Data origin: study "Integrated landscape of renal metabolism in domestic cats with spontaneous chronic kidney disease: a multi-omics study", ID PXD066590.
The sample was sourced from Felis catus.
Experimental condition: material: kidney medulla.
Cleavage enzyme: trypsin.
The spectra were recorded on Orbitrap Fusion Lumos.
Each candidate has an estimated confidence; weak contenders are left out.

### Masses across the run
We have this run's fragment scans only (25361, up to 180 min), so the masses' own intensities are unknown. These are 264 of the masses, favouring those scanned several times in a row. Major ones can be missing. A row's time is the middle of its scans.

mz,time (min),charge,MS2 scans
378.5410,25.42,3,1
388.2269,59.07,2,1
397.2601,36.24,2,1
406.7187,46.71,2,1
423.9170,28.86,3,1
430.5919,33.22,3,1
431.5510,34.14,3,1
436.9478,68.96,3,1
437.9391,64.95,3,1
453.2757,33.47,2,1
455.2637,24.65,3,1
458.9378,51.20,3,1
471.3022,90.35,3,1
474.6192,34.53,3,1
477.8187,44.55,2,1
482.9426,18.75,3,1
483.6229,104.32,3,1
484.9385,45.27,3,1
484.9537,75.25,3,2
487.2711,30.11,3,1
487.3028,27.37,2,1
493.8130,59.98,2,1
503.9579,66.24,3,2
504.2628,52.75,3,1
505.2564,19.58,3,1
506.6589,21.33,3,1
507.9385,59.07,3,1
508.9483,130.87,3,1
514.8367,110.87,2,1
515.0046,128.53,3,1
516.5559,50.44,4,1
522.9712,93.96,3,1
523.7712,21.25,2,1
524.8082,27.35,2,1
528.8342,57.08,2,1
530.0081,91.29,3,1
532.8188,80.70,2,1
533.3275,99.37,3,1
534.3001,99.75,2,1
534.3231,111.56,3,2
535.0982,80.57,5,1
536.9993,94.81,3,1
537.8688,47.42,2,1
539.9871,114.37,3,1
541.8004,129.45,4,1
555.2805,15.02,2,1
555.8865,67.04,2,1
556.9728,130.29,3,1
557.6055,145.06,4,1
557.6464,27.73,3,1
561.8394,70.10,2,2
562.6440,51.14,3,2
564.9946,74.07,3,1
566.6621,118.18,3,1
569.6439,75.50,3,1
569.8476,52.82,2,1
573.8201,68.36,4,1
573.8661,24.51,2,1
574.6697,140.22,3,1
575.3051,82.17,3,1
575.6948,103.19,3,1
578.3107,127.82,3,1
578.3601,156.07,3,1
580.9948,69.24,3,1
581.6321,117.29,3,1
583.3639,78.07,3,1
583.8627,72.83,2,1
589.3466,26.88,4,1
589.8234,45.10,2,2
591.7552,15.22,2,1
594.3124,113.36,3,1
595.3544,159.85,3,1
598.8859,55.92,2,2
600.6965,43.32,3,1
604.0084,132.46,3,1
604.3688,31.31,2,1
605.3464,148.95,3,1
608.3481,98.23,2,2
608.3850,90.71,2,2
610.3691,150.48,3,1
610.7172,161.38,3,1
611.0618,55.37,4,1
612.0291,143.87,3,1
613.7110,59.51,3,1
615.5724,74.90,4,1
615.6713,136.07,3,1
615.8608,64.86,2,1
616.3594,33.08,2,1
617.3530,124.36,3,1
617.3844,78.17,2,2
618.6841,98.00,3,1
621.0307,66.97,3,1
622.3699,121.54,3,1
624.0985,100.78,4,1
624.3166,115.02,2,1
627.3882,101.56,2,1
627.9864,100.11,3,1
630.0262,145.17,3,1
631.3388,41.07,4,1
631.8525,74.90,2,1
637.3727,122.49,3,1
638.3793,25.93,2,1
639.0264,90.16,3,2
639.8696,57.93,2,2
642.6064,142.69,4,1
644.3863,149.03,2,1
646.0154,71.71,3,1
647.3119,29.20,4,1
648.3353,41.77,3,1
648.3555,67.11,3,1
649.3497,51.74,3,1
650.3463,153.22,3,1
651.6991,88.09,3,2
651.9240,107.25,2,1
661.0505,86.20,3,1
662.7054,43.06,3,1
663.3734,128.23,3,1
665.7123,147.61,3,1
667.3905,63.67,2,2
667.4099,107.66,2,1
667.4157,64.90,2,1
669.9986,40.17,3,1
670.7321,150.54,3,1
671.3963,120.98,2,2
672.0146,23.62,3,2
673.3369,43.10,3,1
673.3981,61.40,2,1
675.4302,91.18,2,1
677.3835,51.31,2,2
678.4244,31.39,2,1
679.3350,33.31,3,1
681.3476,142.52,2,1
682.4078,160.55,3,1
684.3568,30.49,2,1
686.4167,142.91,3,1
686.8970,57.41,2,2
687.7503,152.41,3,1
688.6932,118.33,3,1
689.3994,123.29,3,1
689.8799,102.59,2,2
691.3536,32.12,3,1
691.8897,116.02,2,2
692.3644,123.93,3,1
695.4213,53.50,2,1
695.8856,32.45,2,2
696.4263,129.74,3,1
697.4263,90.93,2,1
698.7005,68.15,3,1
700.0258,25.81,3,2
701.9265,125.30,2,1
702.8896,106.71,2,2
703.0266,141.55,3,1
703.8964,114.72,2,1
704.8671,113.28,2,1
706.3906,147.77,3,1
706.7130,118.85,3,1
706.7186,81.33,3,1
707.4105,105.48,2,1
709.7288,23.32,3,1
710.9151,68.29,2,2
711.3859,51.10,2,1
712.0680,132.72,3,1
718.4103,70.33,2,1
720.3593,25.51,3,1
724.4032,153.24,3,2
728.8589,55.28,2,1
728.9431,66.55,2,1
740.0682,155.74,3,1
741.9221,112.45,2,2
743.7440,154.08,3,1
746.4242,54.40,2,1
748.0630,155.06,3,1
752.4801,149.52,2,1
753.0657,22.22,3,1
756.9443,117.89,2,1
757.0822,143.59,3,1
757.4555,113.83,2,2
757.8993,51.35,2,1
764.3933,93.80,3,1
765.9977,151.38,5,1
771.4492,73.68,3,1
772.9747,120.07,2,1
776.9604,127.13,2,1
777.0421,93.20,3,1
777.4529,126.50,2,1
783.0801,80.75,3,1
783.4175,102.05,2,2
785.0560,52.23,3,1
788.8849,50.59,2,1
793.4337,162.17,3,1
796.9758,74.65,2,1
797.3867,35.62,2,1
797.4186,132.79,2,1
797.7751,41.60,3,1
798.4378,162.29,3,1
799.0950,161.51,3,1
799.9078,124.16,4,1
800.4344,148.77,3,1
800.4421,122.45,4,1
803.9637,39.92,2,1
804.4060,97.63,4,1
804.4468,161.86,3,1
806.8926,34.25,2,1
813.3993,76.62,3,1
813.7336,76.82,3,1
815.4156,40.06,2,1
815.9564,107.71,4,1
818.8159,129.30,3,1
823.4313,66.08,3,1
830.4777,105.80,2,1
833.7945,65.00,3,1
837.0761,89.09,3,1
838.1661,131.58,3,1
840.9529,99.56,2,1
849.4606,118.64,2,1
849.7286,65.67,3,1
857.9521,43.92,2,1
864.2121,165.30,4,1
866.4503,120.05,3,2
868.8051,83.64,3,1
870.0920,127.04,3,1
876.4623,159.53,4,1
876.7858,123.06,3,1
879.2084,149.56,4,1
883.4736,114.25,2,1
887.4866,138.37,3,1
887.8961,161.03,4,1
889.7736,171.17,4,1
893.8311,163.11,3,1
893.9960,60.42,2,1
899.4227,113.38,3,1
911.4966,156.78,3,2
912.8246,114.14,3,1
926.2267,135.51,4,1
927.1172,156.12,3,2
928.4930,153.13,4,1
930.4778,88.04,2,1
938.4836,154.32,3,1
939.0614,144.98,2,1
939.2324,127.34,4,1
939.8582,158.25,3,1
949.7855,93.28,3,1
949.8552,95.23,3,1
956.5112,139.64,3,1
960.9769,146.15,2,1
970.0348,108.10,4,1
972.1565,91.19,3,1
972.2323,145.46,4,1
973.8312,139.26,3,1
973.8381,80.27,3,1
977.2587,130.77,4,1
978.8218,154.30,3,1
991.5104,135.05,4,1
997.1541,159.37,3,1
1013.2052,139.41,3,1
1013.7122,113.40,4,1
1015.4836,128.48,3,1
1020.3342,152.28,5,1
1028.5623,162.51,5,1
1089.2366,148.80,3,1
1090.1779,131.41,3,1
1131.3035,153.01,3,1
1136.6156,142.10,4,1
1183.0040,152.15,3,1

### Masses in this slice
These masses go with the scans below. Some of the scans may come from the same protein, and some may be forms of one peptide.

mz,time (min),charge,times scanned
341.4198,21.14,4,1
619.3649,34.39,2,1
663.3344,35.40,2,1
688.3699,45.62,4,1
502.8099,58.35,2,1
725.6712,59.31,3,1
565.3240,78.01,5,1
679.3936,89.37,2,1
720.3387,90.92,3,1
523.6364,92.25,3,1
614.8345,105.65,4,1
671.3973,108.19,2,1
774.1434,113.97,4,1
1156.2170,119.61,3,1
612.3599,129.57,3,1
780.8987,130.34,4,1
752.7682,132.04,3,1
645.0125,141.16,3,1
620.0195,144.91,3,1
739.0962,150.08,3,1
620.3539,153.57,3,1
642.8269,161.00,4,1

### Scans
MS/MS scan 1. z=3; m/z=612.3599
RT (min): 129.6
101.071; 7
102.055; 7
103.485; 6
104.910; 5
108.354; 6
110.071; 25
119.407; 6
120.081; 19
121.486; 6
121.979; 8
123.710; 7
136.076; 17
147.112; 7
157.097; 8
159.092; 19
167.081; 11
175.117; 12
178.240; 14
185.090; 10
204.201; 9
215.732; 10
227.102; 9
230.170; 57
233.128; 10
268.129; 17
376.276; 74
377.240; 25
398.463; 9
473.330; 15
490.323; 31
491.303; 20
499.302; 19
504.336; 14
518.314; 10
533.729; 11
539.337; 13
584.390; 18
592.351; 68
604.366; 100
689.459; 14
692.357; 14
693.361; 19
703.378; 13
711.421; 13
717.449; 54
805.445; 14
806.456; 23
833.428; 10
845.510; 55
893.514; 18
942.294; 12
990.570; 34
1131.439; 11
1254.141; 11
Marked peaks:
- y1 +K(tmt), 376.276
- y2 +D, 491.303
- y3 +T, 592.351
- y6 +STL, 893.514
- y7 +P, 990.570
- b1 +(tmt)-F, 377.240
- b2 +I, 490.323
- b3 +N, 604.366
- b4 +L, 717.449
- b5 +Q, 845.510
- a4, 689.459
- internal PS-CO, 157.097
- internal PS-H2O, 167.081
- internal PS, 185.090
- Imm-Q, 101.071
- Imm-F, 120.081
- whole tag, 230.170
Candidates, best first:
1. (tmt)-FINLQPSTLTDK(tmt): very high, 99%

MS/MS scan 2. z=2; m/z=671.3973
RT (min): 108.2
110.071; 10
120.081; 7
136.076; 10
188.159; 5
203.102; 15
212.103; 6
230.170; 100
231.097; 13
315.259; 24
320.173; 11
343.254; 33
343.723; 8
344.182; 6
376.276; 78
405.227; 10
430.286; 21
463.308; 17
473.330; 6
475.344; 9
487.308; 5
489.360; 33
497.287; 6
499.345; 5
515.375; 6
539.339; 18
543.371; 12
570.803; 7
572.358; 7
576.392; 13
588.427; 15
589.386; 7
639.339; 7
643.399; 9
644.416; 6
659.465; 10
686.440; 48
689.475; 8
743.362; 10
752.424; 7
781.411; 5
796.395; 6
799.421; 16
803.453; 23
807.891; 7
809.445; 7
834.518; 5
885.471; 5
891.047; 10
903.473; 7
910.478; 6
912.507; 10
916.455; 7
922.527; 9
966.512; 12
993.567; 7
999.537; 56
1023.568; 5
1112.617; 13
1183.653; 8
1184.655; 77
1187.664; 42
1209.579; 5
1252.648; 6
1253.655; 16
Marked peaks:
- y1 +K(tmt), 376.276
- y2 +Y, 539.339
- y4 +EM, 799.421
- y5 +L, 912.507
- y6 +S, 999.537
- b1 +(tmt)-I, 343.254
- b2 +S, 430.286
- b3 +L, 543.371
- b5 +EM, 803.453
- b6 +Y, 966.512
- y4-H2O, 781.411
- a1, 315.259
- a3, 515.375
- Imm-Y, 136.076
- whole tag, 230.170
Candidates, best first:
1. (tmt)-ISLEMYK(tmt): high, 95%

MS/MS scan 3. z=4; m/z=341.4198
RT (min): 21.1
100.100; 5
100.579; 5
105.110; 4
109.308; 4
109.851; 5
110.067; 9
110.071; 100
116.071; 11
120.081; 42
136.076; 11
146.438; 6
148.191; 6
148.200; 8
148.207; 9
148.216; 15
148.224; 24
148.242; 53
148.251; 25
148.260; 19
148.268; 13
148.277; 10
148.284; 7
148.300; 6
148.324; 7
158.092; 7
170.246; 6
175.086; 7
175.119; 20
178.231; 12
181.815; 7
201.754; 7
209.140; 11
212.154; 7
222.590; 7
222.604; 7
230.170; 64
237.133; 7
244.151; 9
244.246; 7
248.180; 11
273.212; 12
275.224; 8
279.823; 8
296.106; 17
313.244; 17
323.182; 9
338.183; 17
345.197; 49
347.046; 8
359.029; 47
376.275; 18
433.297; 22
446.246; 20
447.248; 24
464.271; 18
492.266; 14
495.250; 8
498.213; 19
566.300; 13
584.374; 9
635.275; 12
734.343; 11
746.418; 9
Marked peaks:
- y1 +R, 175.119
- y2 +Y, 338.183
- y3 +C(cam), 498.213
- y4 +H, 635.275
- y5 +V, 734.343
- b1 +(tmt)-D, 345.197
- b2 +F, 492.266
- y1-NH3, 158.092
- a2, 464.271
- Imm-H, 110.071
- Imm-F, 120.081
- Imm-Y, 136.076
- whole tag, 230.170
Candidates, best first:
1. (tmt)-DFHVHC(cam)YR: very high, 99%

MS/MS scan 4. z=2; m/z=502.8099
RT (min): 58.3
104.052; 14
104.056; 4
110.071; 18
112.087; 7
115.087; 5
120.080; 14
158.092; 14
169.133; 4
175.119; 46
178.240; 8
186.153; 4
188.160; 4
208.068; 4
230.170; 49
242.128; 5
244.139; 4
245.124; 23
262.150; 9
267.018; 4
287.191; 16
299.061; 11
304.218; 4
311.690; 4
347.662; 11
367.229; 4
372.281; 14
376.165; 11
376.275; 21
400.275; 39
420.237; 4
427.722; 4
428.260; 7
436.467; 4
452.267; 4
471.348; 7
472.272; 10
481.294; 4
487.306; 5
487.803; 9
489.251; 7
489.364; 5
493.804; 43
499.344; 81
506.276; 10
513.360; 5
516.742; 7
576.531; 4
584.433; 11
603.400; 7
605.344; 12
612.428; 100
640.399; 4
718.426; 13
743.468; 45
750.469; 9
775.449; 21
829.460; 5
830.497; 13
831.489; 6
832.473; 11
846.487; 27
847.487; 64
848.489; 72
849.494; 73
Marked peaks:
- y1 +R, 175.119
- y2 +S, 262.150
- y4 +LM, 506.276
- y5 +V, 605.344
- y6 +L, 718.426
- b1 +(tmt)-G, 287.191
- b2 +L, 400.275
- b3 +V, 499.344
- b4 +L, 612.428
- b5 +M, 743.468
- b6 +S, 830.497
- y1-NH3, 158.092
- y2-H2O, 244.139
- y2-NH3, 245.124
- y3-NH3, 376.165
- y4-NH3, 489.251
- a2, 372.281
- a3, 471.348
- a4, 584.433
- parent-H2O^2, 493.804
- Imm-M, 104.052
- Imm-R-NH3, 112.087
- whole tag, 230.170
Candidates, best first:
1. (tmt)-GLVLMSR: very high, 99%

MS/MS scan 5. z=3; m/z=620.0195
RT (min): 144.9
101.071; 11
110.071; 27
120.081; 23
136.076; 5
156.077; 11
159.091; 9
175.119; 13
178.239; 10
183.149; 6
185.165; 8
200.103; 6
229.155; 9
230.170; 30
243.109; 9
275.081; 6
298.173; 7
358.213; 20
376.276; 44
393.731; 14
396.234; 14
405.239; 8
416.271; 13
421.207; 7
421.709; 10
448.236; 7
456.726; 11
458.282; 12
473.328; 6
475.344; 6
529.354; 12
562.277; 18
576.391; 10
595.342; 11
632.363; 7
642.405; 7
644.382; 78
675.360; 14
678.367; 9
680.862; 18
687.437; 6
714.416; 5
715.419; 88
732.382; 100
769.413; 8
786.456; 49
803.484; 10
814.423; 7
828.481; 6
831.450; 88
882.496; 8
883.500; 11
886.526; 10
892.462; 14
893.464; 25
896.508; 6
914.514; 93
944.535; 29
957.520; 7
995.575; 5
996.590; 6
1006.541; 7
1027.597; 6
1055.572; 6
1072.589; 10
Marked peaks:
- y1 +R, 175.119
- y3 +C(cam)L, 448.236
- y4 +N, 562.277
- y5 +L, 675.360
- y6 +G, 732.382
- y7 +V, 831.450
- y8 +I, 944.535
- y9 +Q, 1072.589
- b2 +(tmt)-SV, 416.271
- b3 +L, 529.354
- b4 +D, 644.382
- b5 +A, 715.419
- b6 +A, 786.456
- b7 +Q, 914.514
- b8 +I, 1027.597
- y7-NH3, 814.423
- y9-NH3, 1055.572
- b7-H2O, 896.508
- internal AQ, 200.103
- internal NC(cam), 275.081
- Imm-Q, 101.071
- whole tag, 230.170
Candidates, best first:
1. (tmt)-SVLDAAQIVGLNC(cam)LR: very high, 99%

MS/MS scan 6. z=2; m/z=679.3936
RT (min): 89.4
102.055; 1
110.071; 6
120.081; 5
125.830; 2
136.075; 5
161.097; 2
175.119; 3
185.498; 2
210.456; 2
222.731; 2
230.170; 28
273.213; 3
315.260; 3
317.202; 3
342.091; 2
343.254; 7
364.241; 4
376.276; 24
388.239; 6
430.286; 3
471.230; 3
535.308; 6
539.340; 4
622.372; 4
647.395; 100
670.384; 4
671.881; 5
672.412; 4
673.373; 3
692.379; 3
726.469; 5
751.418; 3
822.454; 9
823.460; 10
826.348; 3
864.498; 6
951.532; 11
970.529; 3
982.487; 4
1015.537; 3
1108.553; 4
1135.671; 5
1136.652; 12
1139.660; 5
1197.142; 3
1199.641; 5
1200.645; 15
Relative to scan 2, the neutral mass is about 15.99 Da heavier. The peaks in common include scan 2's b1, b2, y1 and y2. Moved by the same mass: that scan's y6 to 1015.537.
Marked peaks:
- y1 +K(tmt), 376.276
- y2 +Y, 539.340
- y6, 1015.537
- b1 +(tmt)-I, 343.254
- b2 +S, 430.286
- b4 +LE, 672.412
- y3-CH4SO, 622.372
- y4-CH4SO, 751.418
- y5-CH4SO, 864.498
- y6-CH4SO, 951.532
- a1, 315.260
- parent-CH4SO^2, 647.395
- parent-H2O^2, 670.384
- Imm-E, 102.055
- Imm-Y, 136.075
- whole tag, 230.170
Candidates, best first:
1. (tmt)-ISLEM(ox)YK(tmt): very high, 98%

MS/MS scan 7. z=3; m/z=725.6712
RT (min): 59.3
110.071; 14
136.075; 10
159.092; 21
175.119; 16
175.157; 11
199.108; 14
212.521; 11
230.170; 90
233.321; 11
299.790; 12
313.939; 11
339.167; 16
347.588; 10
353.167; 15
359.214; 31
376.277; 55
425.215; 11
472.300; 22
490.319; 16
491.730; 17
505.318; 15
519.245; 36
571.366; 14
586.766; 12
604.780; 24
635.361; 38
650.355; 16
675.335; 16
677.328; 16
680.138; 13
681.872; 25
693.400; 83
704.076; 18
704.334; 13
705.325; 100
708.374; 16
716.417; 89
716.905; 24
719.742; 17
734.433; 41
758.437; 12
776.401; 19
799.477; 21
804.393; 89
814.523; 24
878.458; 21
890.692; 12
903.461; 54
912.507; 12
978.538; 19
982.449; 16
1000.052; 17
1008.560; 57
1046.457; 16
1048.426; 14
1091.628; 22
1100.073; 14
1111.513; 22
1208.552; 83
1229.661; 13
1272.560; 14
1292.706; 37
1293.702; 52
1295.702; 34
Marked peaks:
- y1 +R, 175.119
- y9, 1046.457
- y11 +PE, 1272.560
- b2 +(tmt)-C(cam)E, 519.245
- b3 +W, 705.325
- b4 +V, 804.393
- b5 +V, 903.461
- y9-CH4SO, 982.449
- y11-CH4SO, 1208.552
- a3, 677.328
- a4, 776.401
- Imm-H, 110.071
- Imm-W, 159.092
- whole tag, 230.170
Candidates, best first:
1. (tmt)-C(cam)EWVVPEGC(cam)EHM(ox)LAGR: high, 90%

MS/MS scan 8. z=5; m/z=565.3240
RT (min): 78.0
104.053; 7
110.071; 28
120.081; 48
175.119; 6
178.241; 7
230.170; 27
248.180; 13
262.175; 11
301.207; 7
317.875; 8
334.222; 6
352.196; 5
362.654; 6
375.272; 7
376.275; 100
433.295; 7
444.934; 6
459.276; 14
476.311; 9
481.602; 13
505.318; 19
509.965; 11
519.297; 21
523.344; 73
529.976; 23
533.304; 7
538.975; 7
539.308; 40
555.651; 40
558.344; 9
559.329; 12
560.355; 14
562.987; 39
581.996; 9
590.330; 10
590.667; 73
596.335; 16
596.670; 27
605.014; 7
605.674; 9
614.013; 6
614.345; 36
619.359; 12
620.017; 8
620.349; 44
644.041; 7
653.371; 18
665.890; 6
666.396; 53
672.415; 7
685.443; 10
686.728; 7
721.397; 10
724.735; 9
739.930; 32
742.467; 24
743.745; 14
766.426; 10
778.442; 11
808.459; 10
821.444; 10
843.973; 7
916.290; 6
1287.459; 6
Marked peaks:
- y1 +K(tmt), 376.275
- y2 +F, 523.344
- y2^2, 262.175
- y5 +DGA, 766.426
- b1 +(tmt)-A, 301.207
- b5^2, 476.311
- b5^3, 317.875
- b7^2 +PA, 560.355
- b9^2 +PD, 666.396
- b10^2 +F, 739.930
- b11^2 +H, 808.459
- b11^3, 539.308
- b12^2 +A, 843.973
- b12^3, 562.987
- b13^3 +T, 596.670
- b14^3 +A, 620.349
- b15^3 +V, 653.371
- b17^3 +VD, 724.735
- b18^3 +G, 743.745
- Imm-H, 110.071
- Imm-F, 120.081
- whole tag, 230.170
Candidates, best first:
1. (tmt)-AHVGK(tmt)PAPDFHATAVVDGAFK(tmt): very high, 99%

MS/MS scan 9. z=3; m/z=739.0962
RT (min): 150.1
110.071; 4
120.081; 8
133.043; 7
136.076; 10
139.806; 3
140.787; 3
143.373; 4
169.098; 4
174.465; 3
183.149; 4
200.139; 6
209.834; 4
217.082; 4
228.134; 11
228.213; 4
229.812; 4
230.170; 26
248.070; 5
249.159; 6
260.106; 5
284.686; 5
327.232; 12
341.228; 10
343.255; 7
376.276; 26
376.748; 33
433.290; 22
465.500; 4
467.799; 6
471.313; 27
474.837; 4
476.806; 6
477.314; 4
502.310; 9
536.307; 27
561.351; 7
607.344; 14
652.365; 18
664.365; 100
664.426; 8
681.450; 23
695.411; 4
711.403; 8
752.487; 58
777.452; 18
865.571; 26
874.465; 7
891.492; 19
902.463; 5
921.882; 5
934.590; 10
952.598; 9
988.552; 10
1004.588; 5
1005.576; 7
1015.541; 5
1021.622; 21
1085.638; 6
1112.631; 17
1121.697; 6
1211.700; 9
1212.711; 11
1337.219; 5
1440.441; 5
Marked peaks:
- y1 +K(tmt), 376.276
- y2 +C(cam), 536.307
- y3 +A, 607.344
- y4 +G, 664.365
- y5 +I, 777.452
- y6 +N, 891.492
- b1 +(tmt)-L, 343.255
- b2 +Q, 471.313
- b4 +PI, 681.450
- b5 +A, 752.487
- b6 +L, 865.571
- b7 +S, 952.598
- b8 +C(cam), 1112.631
- b9 +V, 1211.700
- y6-NH3, 874.465
- b4-NH3, 664.426
- b7-H2O, 934.590
- internal LN-CO, 200.139
- internal LN, 228.134
- internal SC(cam), 248.070
- internal C(cam)V, 260.106
- Imm-C(cam), 133.043
- whole tag, 230.170
- b9 13C, 1212.711
Candidates, best first:
1. (tmt)-LQPIALSC(cam)VLNIGAC(cam)K(tmt): very high, 99%

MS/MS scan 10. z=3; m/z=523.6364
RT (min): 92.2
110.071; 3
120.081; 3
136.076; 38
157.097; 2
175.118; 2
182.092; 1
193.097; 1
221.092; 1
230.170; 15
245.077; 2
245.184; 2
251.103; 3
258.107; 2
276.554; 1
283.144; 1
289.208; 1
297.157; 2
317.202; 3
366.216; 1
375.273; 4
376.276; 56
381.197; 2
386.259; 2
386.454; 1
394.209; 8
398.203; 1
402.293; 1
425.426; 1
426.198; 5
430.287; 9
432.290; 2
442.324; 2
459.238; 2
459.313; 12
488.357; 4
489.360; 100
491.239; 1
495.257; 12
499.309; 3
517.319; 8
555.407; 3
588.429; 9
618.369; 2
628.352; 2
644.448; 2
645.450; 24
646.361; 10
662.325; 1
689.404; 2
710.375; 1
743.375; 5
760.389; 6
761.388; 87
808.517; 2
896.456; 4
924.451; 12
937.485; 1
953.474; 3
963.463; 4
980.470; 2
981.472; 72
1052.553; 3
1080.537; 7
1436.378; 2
Marked peaks:
- y1 +K(tmt), 376.276
- y2 +L, 489.360
- y2^2, 245.184
- y3 +V, 588.429
- y4 +G, 645.450
- y5 +Y, 808.517
- b1 +(tmt)-S, 317.202
- b2 +L, 430.287
- b3 +S, 517.319
- b4 +E, 646.361
- b5 +D, 761.388
- b6 +Y, 924.451
- b7 +G, 981.472
- b8 +V, 1080.537
- b3-H2O, 499.309
- b4-H2O, 628.352
- b5-H2O, 743.375
- b7-H2O, 963.463
- a1, 289.208
- a2, 402.293
- a4, 618.369
- a6, 896.456
- a7, 953.474
- a8, 1052.553
- internal GV, 157.097
- internal YG-CO, 193.097
- internal YG, 221.092
- internal ED, 245.077
- Imm-Y, 136.076
- whole tag, 230.170
Candidates, best first:
1. (tmt)-SLSEDYGVLK(tmt): very high, 99%

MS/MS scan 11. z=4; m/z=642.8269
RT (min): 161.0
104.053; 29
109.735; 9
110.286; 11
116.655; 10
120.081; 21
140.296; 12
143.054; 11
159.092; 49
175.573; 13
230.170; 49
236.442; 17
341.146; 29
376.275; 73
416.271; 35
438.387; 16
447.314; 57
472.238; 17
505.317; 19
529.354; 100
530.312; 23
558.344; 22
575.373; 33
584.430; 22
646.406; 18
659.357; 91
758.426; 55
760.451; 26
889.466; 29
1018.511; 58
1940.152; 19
Marked peaks:
- y1 +K(tmt), 376.275
- y2 +A, 447.314
- y3 +Q, 575.373
- y4 +A, 646.406
- y5 +N, 760.451
- b2 +(tmt)-SV, 416.271
- b3 +N, 530.312
- b4 +E, 659.357
- b5 +V, 758.426
- b6 +M, 889.466
- b7 +E, 1018.511
- y3-NH3, 558.344
- Imm-M, 104.053
- Imm-W, 159.092
- whole tag, 230.170
Candidates, best first:
1. (tmt)-SVNEVMEWMNNLMNAQAK(tmt) with an M+1 precursor: very high, 99%

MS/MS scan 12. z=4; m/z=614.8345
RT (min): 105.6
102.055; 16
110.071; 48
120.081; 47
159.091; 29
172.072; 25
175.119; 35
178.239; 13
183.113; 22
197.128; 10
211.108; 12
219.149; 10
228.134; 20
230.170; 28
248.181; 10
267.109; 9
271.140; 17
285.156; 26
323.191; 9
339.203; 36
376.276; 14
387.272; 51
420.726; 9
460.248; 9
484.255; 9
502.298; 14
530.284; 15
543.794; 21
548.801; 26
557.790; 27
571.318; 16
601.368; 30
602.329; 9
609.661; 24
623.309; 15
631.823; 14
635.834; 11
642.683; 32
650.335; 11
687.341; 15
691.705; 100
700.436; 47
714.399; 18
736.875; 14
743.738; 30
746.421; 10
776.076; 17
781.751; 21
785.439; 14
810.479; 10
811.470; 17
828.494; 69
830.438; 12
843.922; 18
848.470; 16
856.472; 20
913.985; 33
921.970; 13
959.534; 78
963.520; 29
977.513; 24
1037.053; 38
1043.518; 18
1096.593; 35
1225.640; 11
Marked peaks:
- y1 +R, 175.119
- y3 +LV, 387.272
- y4 +D, 502.298
- y5 +V, 601.368
- y6 +V, 700.436
- y7 +Q, 828.494
- y8 +M, 959.534
- y9 +H, 1096.593
- y9^2, 548.801
- y10 +E, 1225.640
- y12^2 +K(tmt)E, 856.472
- y12^3, 571.318
- y13^2 +D, 913.985
- y13^3, 609.661
- y14^2 +V, 963.520
- y14^3, 642.683
- y15^2 +F, 1037.053
- y15^3, 691.705
- y16^4 +V, 543.794
- y17^3 +G, 743.738
- y18^3 +N, 781.751
- b2 +IN, 228.134
- b3 +G, 285.156
- y7-H2O, 810.479
- y7-NH3, 811.470
- b2-NH3, 211.108
- internal NG, 172.072
- internal EH, 267.109
- internal NGV, 271.140
- Imm-E, 102.055
- Imm-H, 110.071
- Imm-F, 120.081
- whole tag, 230.170
Candidates, best first:
1. INGVFVDK(tmt)EEHMQVVDLVR: very high, 99%

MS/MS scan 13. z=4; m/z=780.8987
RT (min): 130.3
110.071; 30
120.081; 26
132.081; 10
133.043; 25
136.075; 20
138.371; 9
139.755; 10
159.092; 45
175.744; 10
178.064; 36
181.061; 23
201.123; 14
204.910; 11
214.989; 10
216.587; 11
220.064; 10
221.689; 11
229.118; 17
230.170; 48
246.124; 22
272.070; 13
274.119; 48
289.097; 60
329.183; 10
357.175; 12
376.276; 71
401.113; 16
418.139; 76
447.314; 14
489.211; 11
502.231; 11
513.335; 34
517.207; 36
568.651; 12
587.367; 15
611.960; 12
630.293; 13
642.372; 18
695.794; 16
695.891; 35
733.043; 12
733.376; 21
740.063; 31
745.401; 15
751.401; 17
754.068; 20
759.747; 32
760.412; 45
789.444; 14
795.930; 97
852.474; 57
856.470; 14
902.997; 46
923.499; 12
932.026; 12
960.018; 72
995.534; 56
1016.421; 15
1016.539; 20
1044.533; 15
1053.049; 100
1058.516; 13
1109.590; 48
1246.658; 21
Marked peaks: none
Candidates, best first: unassigned

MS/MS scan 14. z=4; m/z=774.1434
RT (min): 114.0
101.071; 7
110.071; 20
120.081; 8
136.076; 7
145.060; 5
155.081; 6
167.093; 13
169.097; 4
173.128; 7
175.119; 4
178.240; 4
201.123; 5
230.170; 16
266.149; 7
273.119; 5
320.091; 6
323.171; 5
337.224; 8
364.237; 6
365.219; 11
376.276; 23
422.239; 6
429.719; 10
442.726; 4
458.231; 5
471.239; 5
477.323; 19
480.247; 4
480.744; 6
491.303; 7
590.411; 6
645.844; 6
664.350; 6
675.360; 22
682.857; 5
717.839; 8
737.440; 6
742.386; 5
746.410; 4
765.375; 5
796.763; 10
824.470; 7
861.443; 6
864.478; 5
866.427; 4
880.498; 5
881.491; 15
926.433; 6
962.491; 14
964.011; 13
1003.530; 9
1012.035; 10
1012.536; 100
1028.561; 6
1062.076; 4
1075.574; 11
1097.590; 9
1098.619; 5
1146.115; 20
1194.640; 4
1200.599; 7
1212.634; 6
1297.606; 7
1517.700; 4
Marked peaks:
- y1 +K(tmt), 376.276
- y2 +T, 477.323
- y3 +L, 590.411
- y4^2 +H, 364.237
- y14^2, 964.011
- y15^2 +P, 1012.536
- y15^3, 675.360
- y16^2 +V, 1062.076
- y17^2 +A, 1097.590
- y18^2 +P, 1146.115
- y19^2 +P, 1194.640
- y19^3, 796.763
- b2 +SG, 145.060
- b3 +Q, 273.119
- y15-H2O^2, 1003.530
- internal GP, 155.081
- internal PA, 169.097
- internal PPA, 266.149
- internal GPPA, 323.171
- internal PPAV, 365.219
- Imm-Q, 101.071
- Imm-H, 110.071
- Imm-F, 120.081
- whole tag, 230.170
Candidates, best first:
1. SGQTGSMGPPAVPPSFRPEDELEHLTK(tmt): very high, 99%

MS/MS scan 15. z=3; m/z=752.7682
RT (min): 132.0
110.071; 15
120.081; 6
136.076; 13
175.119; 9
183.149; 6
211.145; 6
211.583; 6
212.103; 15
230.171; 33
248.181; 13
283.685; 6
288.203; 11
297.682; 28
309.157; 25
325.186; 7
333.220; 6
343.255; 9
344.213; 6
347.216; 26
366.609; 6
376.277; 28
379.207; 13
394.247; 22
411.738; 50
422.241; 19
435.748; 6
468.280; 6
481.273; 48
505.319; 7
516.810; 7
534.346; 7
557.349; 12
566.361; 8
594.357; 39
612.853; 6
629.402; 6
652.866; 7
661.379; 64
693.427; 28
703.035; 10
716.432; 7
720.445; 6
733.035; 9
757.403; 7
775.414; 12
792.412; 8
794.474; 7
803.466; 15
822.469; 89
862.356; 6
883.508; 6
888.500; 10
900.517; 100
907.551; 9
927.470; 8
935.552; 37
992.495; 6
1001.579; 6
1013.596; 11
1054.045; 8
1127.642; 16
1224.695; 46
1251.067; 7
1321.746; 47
Marked peaks:
- y1 +R, 175.119
- y2 +L, 288.203
- y5 +LVE, 629.402
- y6 +S, 716.432
- y7 +S, 803.466
- y8 +P, 900.517
- y9 +L, 1013.596
- y10 +N, 1127.642
- y11 +P, 1224.695
- y11^2, 612.853
- y12 +P, 1321.746
- y12^2, 661.379
- b1 +(tmt)-N, 344.213
- b2 +H, 481.273
- b3 +L, 594.357
- b3^2, 297.682
- b4 +V, 693.427
- b4^2, 347.216
- b5 +E, 822.469
- b5^2, 411.738
- b6 +I, 935.552
- b6^2, 468.280
- b7^2 +P, 516.810
- y12-NH3^2, 652.866
- a3, 566.361
- a5, 794.474
- a6, 907.551
- internal IP-CO, 183.149
- internal IP, 211.145
- internal PN, 212.103
- internal PPN, 309.157
- internal PNL, 325.186
- internal IPPN, 422.241
- Imm-H, 110.071
- whole tag, 230.171
Candidates, best first:
1. (tmt)-NHLVEIPPNLPSSLVELR: very high, 99%

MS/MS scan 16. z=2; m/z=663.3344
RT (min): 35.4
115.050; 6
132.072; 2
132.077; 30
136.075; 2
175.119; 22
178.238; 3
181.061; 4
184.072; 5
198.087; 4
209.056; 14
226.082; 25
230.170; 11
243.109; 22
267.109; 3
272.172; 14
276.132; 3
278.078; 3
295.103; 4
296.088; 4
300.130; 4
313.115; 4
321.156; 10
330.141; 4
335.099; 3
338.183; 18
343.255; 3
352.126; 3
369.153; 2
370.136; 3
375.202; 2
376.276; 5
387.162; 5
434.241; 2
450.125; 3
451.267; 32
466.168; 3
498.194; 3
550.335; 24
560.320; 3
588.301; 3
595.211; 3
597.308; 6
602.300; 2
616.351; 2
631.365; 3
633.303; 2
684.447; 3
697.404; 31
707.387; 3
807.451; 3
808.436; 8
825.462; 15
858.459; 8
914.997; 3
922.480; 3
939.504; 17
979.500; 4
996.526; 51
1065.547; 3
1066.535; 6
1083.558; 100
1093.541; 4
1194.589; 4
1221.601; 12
Marked peaks:
- y1 +R, 175.119
- y2 +Y, 338.183
- y3 +L, 451.267
- y4 +V, 550.335
- y5 +F, 697.404
- y6 +Q, 825.462
- y7 +N, 939.504
- y8 +G, 996.526
- y9 +S, 1083.558
- b2 +NQ, 243.109
- b3 +S, 330.141
- b4 +G, 387.162
- y2-NH3, 321.156
- y3-NH3, 434.241
- y6-NH3, 808.436
- y7-NH3, 922.480
- y8-NH3, 979.500
- y9-H2O, 1065.547
- y9-NH3, 1066.535
- y10-NH3, 1194.589
- y10-H2O^2, 597.308
- b2-NH3, 226.082
- b3-NH3, 313.115
- b4-H2O, 369.153
- b4-NH3, 370.136
- internal QF, 276.132
- internal GNQ, 300.130
- internal QFV, 375.202
- Imm-Y, 136.075
Candidates, best first:
1. NQSGNQFVLYR: very high, 99%

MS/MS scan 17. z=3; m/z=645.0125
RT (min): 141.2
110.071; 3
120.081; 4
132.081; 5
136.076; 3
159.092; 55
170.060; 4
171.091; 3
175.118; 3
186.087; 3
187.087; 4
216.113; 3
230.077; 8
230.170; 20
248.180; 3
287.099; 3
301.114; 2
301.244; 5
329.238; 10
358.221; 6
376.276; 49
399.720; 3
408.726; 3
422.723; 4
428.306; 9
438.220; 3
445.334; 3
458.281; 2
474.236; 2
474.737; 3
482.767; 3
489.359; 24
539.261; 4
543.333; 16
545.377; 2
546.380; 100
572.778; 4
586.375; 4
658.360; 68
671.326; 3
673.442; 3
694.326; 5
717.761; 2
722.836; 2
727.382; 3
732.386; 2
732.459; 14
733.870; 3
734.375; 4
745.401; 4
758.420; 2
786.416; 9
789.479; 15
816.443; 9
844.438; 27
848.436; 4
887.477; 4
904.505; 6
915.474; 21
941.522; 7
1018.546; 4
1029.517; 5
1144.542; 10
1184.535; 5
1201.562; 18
Marked peaks:
- y1 +K(tmt), 376.276
- y2 +L, 489.359
- y3 +G, 546.380
- y4 +W, 732.459
- y5 +G, 789.479
- y6 +D, 904.505
- y7 +N, 1018.546
- b1 +(tmt)-V, 329.238
- b2 +V, 428.306
- b3 +D, 543.333
- b4 +D, 658.360
- b5 +W, 844.438
- b6 +A, 915.474
- b7 +N, 1029.517
- b8 +D, 1144.542
- b9 +G, 1201.562
- y4-NH3^2, 358.221
- y6-NH3, 887.477
- b9-NH3, 1184.535
- a1, 301.244
- a5, 816.443
- internal AN, 186.087
- internal ND, 230.077
- internal NDG, 287.099
- internal AND, 301.114
- Imm-W, 159.092
- whole tag, 230.170
Candidates, best first:
1. (tmt)-VVDDWANDGWGLK(tmt): very high, 99%

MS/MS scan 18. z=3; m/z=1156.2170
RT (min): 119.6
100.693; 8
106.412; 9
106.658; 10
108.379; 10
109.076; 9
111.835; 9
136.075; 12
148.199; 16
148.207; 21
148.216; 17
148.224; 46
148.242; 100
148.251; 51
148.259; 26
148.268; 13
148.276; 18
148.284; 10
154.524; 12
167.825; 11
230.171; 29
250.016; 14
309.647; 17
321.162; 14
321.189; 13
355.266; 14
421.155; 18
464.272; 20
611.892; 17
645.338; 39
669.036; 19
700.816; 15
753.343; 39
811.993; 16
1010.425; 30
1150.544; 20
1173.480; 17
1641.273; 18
Marked peaks:
- y5, 645.338
- b2 +(tmt)-AY, 464.272
- b4 +C(cam)E, 753.343
- b6 +PC(cam), 1010.425
- b7 +Y, 1173.480
- parent-NH3^3, 1150.544
- internal PC(cam)Y, 421.155
- Imm-Y, 136.075
- whole tag, 230.171
Candidates, best first:
1. (tmt)-AYC(cam)EPC(cam)YINTLEQC(cam)SVC(cam)SK(tmt)PIMER: low, 60%

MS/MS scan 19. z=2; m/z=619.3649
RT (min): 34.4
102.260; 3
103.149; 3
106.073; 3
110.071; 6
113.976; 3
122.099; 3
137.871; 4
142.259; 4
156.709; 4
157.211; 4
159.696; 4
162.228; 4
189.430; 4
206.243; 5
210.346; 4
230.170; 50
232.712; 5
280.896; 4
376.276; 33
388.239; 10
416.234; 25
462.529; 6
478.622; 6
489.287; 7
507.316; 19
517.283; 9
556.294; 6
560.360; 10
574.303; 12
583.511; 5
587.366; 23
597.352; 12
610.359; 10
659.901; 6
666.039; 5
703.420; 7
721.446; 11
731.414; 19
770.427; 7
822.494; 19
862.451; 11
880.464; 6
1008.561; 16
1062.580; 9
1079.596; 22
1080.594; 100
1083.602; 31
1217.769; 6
Marked peaks:
- y1 +K(tmt), 376.276
- y2 +M, 507.316
- y4 +TL, 721.446
- y5 +T, 822.494
- b2 +(tmt)-GE, 416.234
- b3 +T, 517.283
- b5 +TL, 731.414
- b6 +M, 862.451
- a2, 388.239
- a3, 489.287
- a5, 703.420
- parent-H2O^2, 610.359
- whole tag, 230.170
Candidates, best first:
1. (tmt)-GETTLMK(tmt): high, 90%

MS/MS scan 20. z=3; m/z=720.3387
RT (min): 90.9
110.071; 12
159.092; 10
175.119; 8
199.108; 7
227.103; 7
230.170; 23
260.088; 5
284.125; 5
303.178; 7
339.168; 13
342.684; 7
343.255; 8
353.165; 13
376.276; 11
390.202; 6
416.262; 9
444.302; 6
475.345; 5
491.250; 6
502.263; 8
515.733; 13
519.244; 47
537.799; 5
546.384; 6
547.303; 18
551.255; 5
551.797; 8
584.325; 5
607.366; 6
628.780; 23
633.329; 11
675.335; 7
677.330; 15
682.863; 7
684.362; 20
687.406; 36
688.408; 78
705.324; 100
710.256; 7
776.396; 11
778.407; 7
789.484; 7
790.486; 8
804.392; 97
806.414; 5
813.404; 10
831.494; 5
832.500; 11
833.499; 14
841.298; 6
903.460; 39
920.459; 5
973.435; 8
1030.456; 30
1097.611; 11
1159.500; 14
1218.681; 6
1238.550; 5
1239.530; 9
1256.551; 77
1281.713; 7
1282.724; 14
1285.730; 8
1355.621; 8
Relative to scan 7, this peptide measures about 16.00 Da lighter. The peaks in common include that scan's b2, b3, b4, b5 and y1. Shifted by that mass: scan 7's y9 to 1030.456, y11 to 1256.551.
Marked peaks:
- y1 +R, 175.119
- y3 +AG, 303.178
- y4 +L, 416.262
- y5 +M, 547.303
- y6 +H, 684.362
- y6^2, 342.684
- y7 +E, 813.404
- y8 +C(cam), 973.435
- y9 +G, 1030.456
- y9^2, 515.733
- y10 +E, 1159.500
- y11 +P, 1256.551
- y11^2, 628.780
- y12 +V, 1355.621
- b1 +(tmt)-C(cam), 390.202
- b2 +E, 519.244
- b3 +W, 705.324
- b4 +V, 804.392
- b5 +V, 903.460
- y11-H2O, 1238.550
- y11-NH3, 1239.530
- a2, 491.250
- a3, 677.330
- a4, 776.396
- internal PE-CO, 199.108
- internal PE, 227.103
- internal PEG, 284.125
- internal PEGC(cam)EH, 710.256
- Imm-H, 110.071
- Imm-W, 159.092
- whole tag, 230.170
Candidates, best first:
1. (tmt)-C(cam)EWVVPEGC(cam)EHMLAGR: very high, 99%

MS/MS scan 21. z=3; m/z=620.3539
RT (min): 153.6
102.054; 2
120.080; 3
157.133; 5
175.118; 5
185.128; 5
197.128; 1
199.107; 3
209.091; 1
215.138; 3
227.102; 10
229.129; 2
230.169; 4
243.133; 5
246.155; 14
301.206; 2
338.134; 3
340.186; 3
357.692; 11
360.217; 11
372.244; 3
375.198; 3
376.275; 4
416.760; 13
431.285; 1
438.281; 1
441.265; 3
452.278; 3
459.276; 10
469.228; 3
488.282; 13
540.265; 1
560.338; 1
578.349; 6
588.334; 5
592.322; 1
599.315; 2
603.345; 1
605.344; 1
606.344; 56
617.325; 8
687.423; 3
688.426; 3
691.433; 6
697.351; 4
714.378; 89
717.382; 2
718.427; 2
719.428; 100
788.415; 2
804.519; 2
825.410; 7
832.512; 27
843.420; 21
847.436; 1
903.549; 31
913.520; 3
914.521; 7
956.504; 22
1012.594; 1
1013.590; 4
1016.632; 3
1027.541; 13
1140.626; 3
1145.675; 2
Marked peaks:
- y1 +R, 175.118
- y2 +A, 246.155
- y3 +E, 375.198
- y4 +L, 488.282
- y5 +E, 617.325
- y6 +P, 714.378
- y6^2, 357.692
- y7 +E, 843.420
- y8 +L, 956.504
- y9 +A, 1027.541
- y10 +L, 1140.626
- b1 +(tmt)-A, 301.206
- b2 +A, 372.244
- b3 +S, 459.276
- b4 +F, 606.344
- b5 +L, 719.428
- b6 +L, 832.512
- b7 +A, 903.549
- b8 +L, 1016.632
- b9 +E, 1145.675
- y2-NH3, 229.129
- y5-H2O, 599.315
- y6-NH3, 697.351
- y7-H2O, 825.410
- b3-H2O, 441.265
- b4-H2O, 588.334
- a3, 431.285
- a4, 578.349
- a5, 691.433
- a6, 804.519
- internal LA-CO, 157.133
- internal LA, 185.128
- internal EP-CO, 199.107
- internal EP-H2O, 209.091
- internal LE-CO, 215.138
- internal EP, 227.102
- internal LE, 243.133
- internal LEP, 340.186
- internal LEPE, 469.228
- internal PELEA, 540.265
- Imm-E, 102.054
- Imm-F, 120.080
- whole tag, 230.169
Candidates, best first:
1. (tmt)-AASFLLALEPELEAR: very high, 99%

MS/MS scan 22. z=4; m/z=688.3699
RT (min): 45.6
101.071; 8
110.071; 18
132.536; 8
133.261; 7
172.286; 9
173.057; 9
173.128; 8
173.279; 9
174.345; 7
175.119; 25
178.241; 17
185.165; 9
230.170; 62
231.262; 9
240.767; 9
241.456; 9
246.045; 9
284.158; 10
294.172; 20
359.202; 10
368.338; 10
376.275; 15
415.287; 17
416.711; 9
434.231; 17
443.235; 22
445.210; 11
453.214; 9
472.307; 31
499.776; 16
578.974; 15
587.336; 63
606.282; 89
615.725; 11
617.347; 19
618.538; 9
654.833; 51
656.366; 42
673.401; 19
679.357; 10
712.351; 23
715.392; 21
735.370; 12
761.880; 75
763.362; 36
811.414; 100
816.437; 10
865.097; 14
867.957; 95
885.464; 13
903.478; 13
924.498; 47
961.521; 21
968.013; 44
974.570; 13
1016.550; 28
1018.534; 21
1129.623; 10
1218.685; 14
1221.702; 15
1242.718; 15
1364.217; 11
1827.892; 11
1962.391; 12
Marked peaks:
- y1 +R, 175.119
- y4 +HMY, 606.282
- y8^2, 654.833
- y9^2 +D, 712.351
- y10^2 +V, 761.880
- y11^2 +V, 811.414
- y12^2 +L, 867.957
- y12^3, 578.974
- y13^2 +L, 924.498
- y14^2 +S, 968.013
- y15^2 +T, 1018.534
- y15^3, 679.357
- b2 +K(tmt)G, 415.287
- b3 +G, 472.307
- b4 +D, 587.336
- b4^2, 294.172
- b5 +Q, 715.392
- b6 +T, 816.437
- b7 +S, 903.478
- b8 +L, 1016.550
- b7-H2O, 885.464
- b7-H2O^2, 443.235
- b8-H2O^2, 499.776
- internal GD, 173.057
- Imm-Q, 101.071
- Imm-H, 110.071
- whole tag, 230.170
Candidates, best first:
1. K(tmt)GGDQTSLLVVDK(tmt)ETDHMYR: very high, 99%

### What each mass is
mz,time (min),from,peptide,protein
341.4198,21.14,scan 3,(tmt)-DFHVHC(cam)YR,LPP
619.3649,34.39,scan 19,(tmt)-GETTLMK(tmt),KNG1
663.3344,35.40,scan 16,NQSGNQFVLYR,KNG1
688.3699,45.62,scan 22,K(tmt)GGDQTSLLVVDK(tmt)ETDHMYR,PDZK1
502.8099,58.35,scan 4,(tmt)-GLVLMSR,CANX
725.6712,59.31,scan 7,(tmt)-C(cam)EWVVPEGC(cam)EHM(ox)LAGR,Sushi domain-containing protein (A0ABI7W889)
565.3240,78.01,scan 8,(tmt)-AHVGK(tmt)PAPDFHATAVVDGAFK(tmt),PRDX2
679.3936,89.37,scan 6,(tmt)-ISLEM(ox)YK(tmt),Sushi domain-containing protein (A0ABI7W889)
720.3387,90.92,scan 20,(tmt)-C(cam)EWVVPEGC(cam)EHMLAGR,Sushi domain-containing protein (A0ABI7W889)
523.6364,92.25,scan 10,(tmt)-SLSEDYGVLK(tmt),PRDX2
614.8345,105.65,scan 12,INGVFVDK(tmt)EEHMQVVDLVR,PDZK1
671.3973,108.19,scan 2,(tmt)-ISLEMYK(tmt),Sushi domain-containing protein (A0ABI7W889)
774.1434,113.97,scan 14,SGQTGSMGPPAVPPSFRPEDELEHLTK(tmt),LPP
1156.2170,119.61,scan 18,(tmt)-AYC(cam)EPC(cam)YINTLEQC(cam)SVC(cam)SK(tmt)PIMER (uncertain),"LPP, if the peptide is right"
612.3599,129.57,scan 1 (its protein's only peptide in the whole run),(tmt)-FINLQPSTLTDK(tmt),ATAD1 (rests on one peptide)
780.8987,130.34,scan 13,unlabelled,-
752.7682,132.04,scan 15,(tmt)-NHLVEIPPNLPSSLVELR,ATP2B3
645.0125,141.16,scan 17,(tmt)-VVDDWANDGWGLK(tmt),CANX
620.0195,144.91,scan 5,(tmt)-SVLDAAQIVGLNC(cam)LR,HSPA4L
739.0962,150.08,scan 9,(tmt)-LQPIALSC(cam)VLNIGAC(cam)K(tmt),PPID
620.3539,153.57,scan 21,(tmt)-AASFLLALEPELEAR,RPN1
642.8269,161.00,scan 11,(tmt)-SVNEVMEWMNNLMNAQAK(tmt) with an M+1 precursor,HSPA4L

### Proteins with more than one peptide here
- Scans 2, 6, 7 and 20: 2 peptides of Sushi domain-containing protein (A0ABI7W889). These scans cover residues 143-158 and 172-178 of its 202 residues.
- Scans 3 and 14: 2 peptides of LIM zinc-binding domain-containing protein (LPP, A0ABI8AAJ6). These scans cover residues 397-423 and 586-593 of its 637 residues. Scan 18 may belong here too.
- Scans 4 and 17: 2 peptides of Calnexin (CANX, A0ABI7ZKC6). These scans cover residues 120-126 and 447-459 of its 553 residues.
- Scans 5 and 11: 2 peptides of Heat shock protein 105 kDa (HSPA4L, A0ABI7YCK3). These scans cover residues 176-190 and 776-793 of its 880 residues.
- Scans 8 and 10: 2 peptides of Peroxiredoxin-2 (PRDX2, A0ABI8ARQ5). These scans cover residues 6-26 and 110-119 of its 198 residues.
- Scans 12 and 22: 2 peptides of PDZ domain-containing protein (PDZK1, A0ABI7ZKX1). These scans cover residues 133-151 and 385-404 of its 592 residues.
- Scans 16 and 19: 2 peptides of Cystatin kininogen-type domain-containing protein (KNG1, A0ABI7ZEX4). These scans cover residues 48-58 and 374-380 of its 644 residues.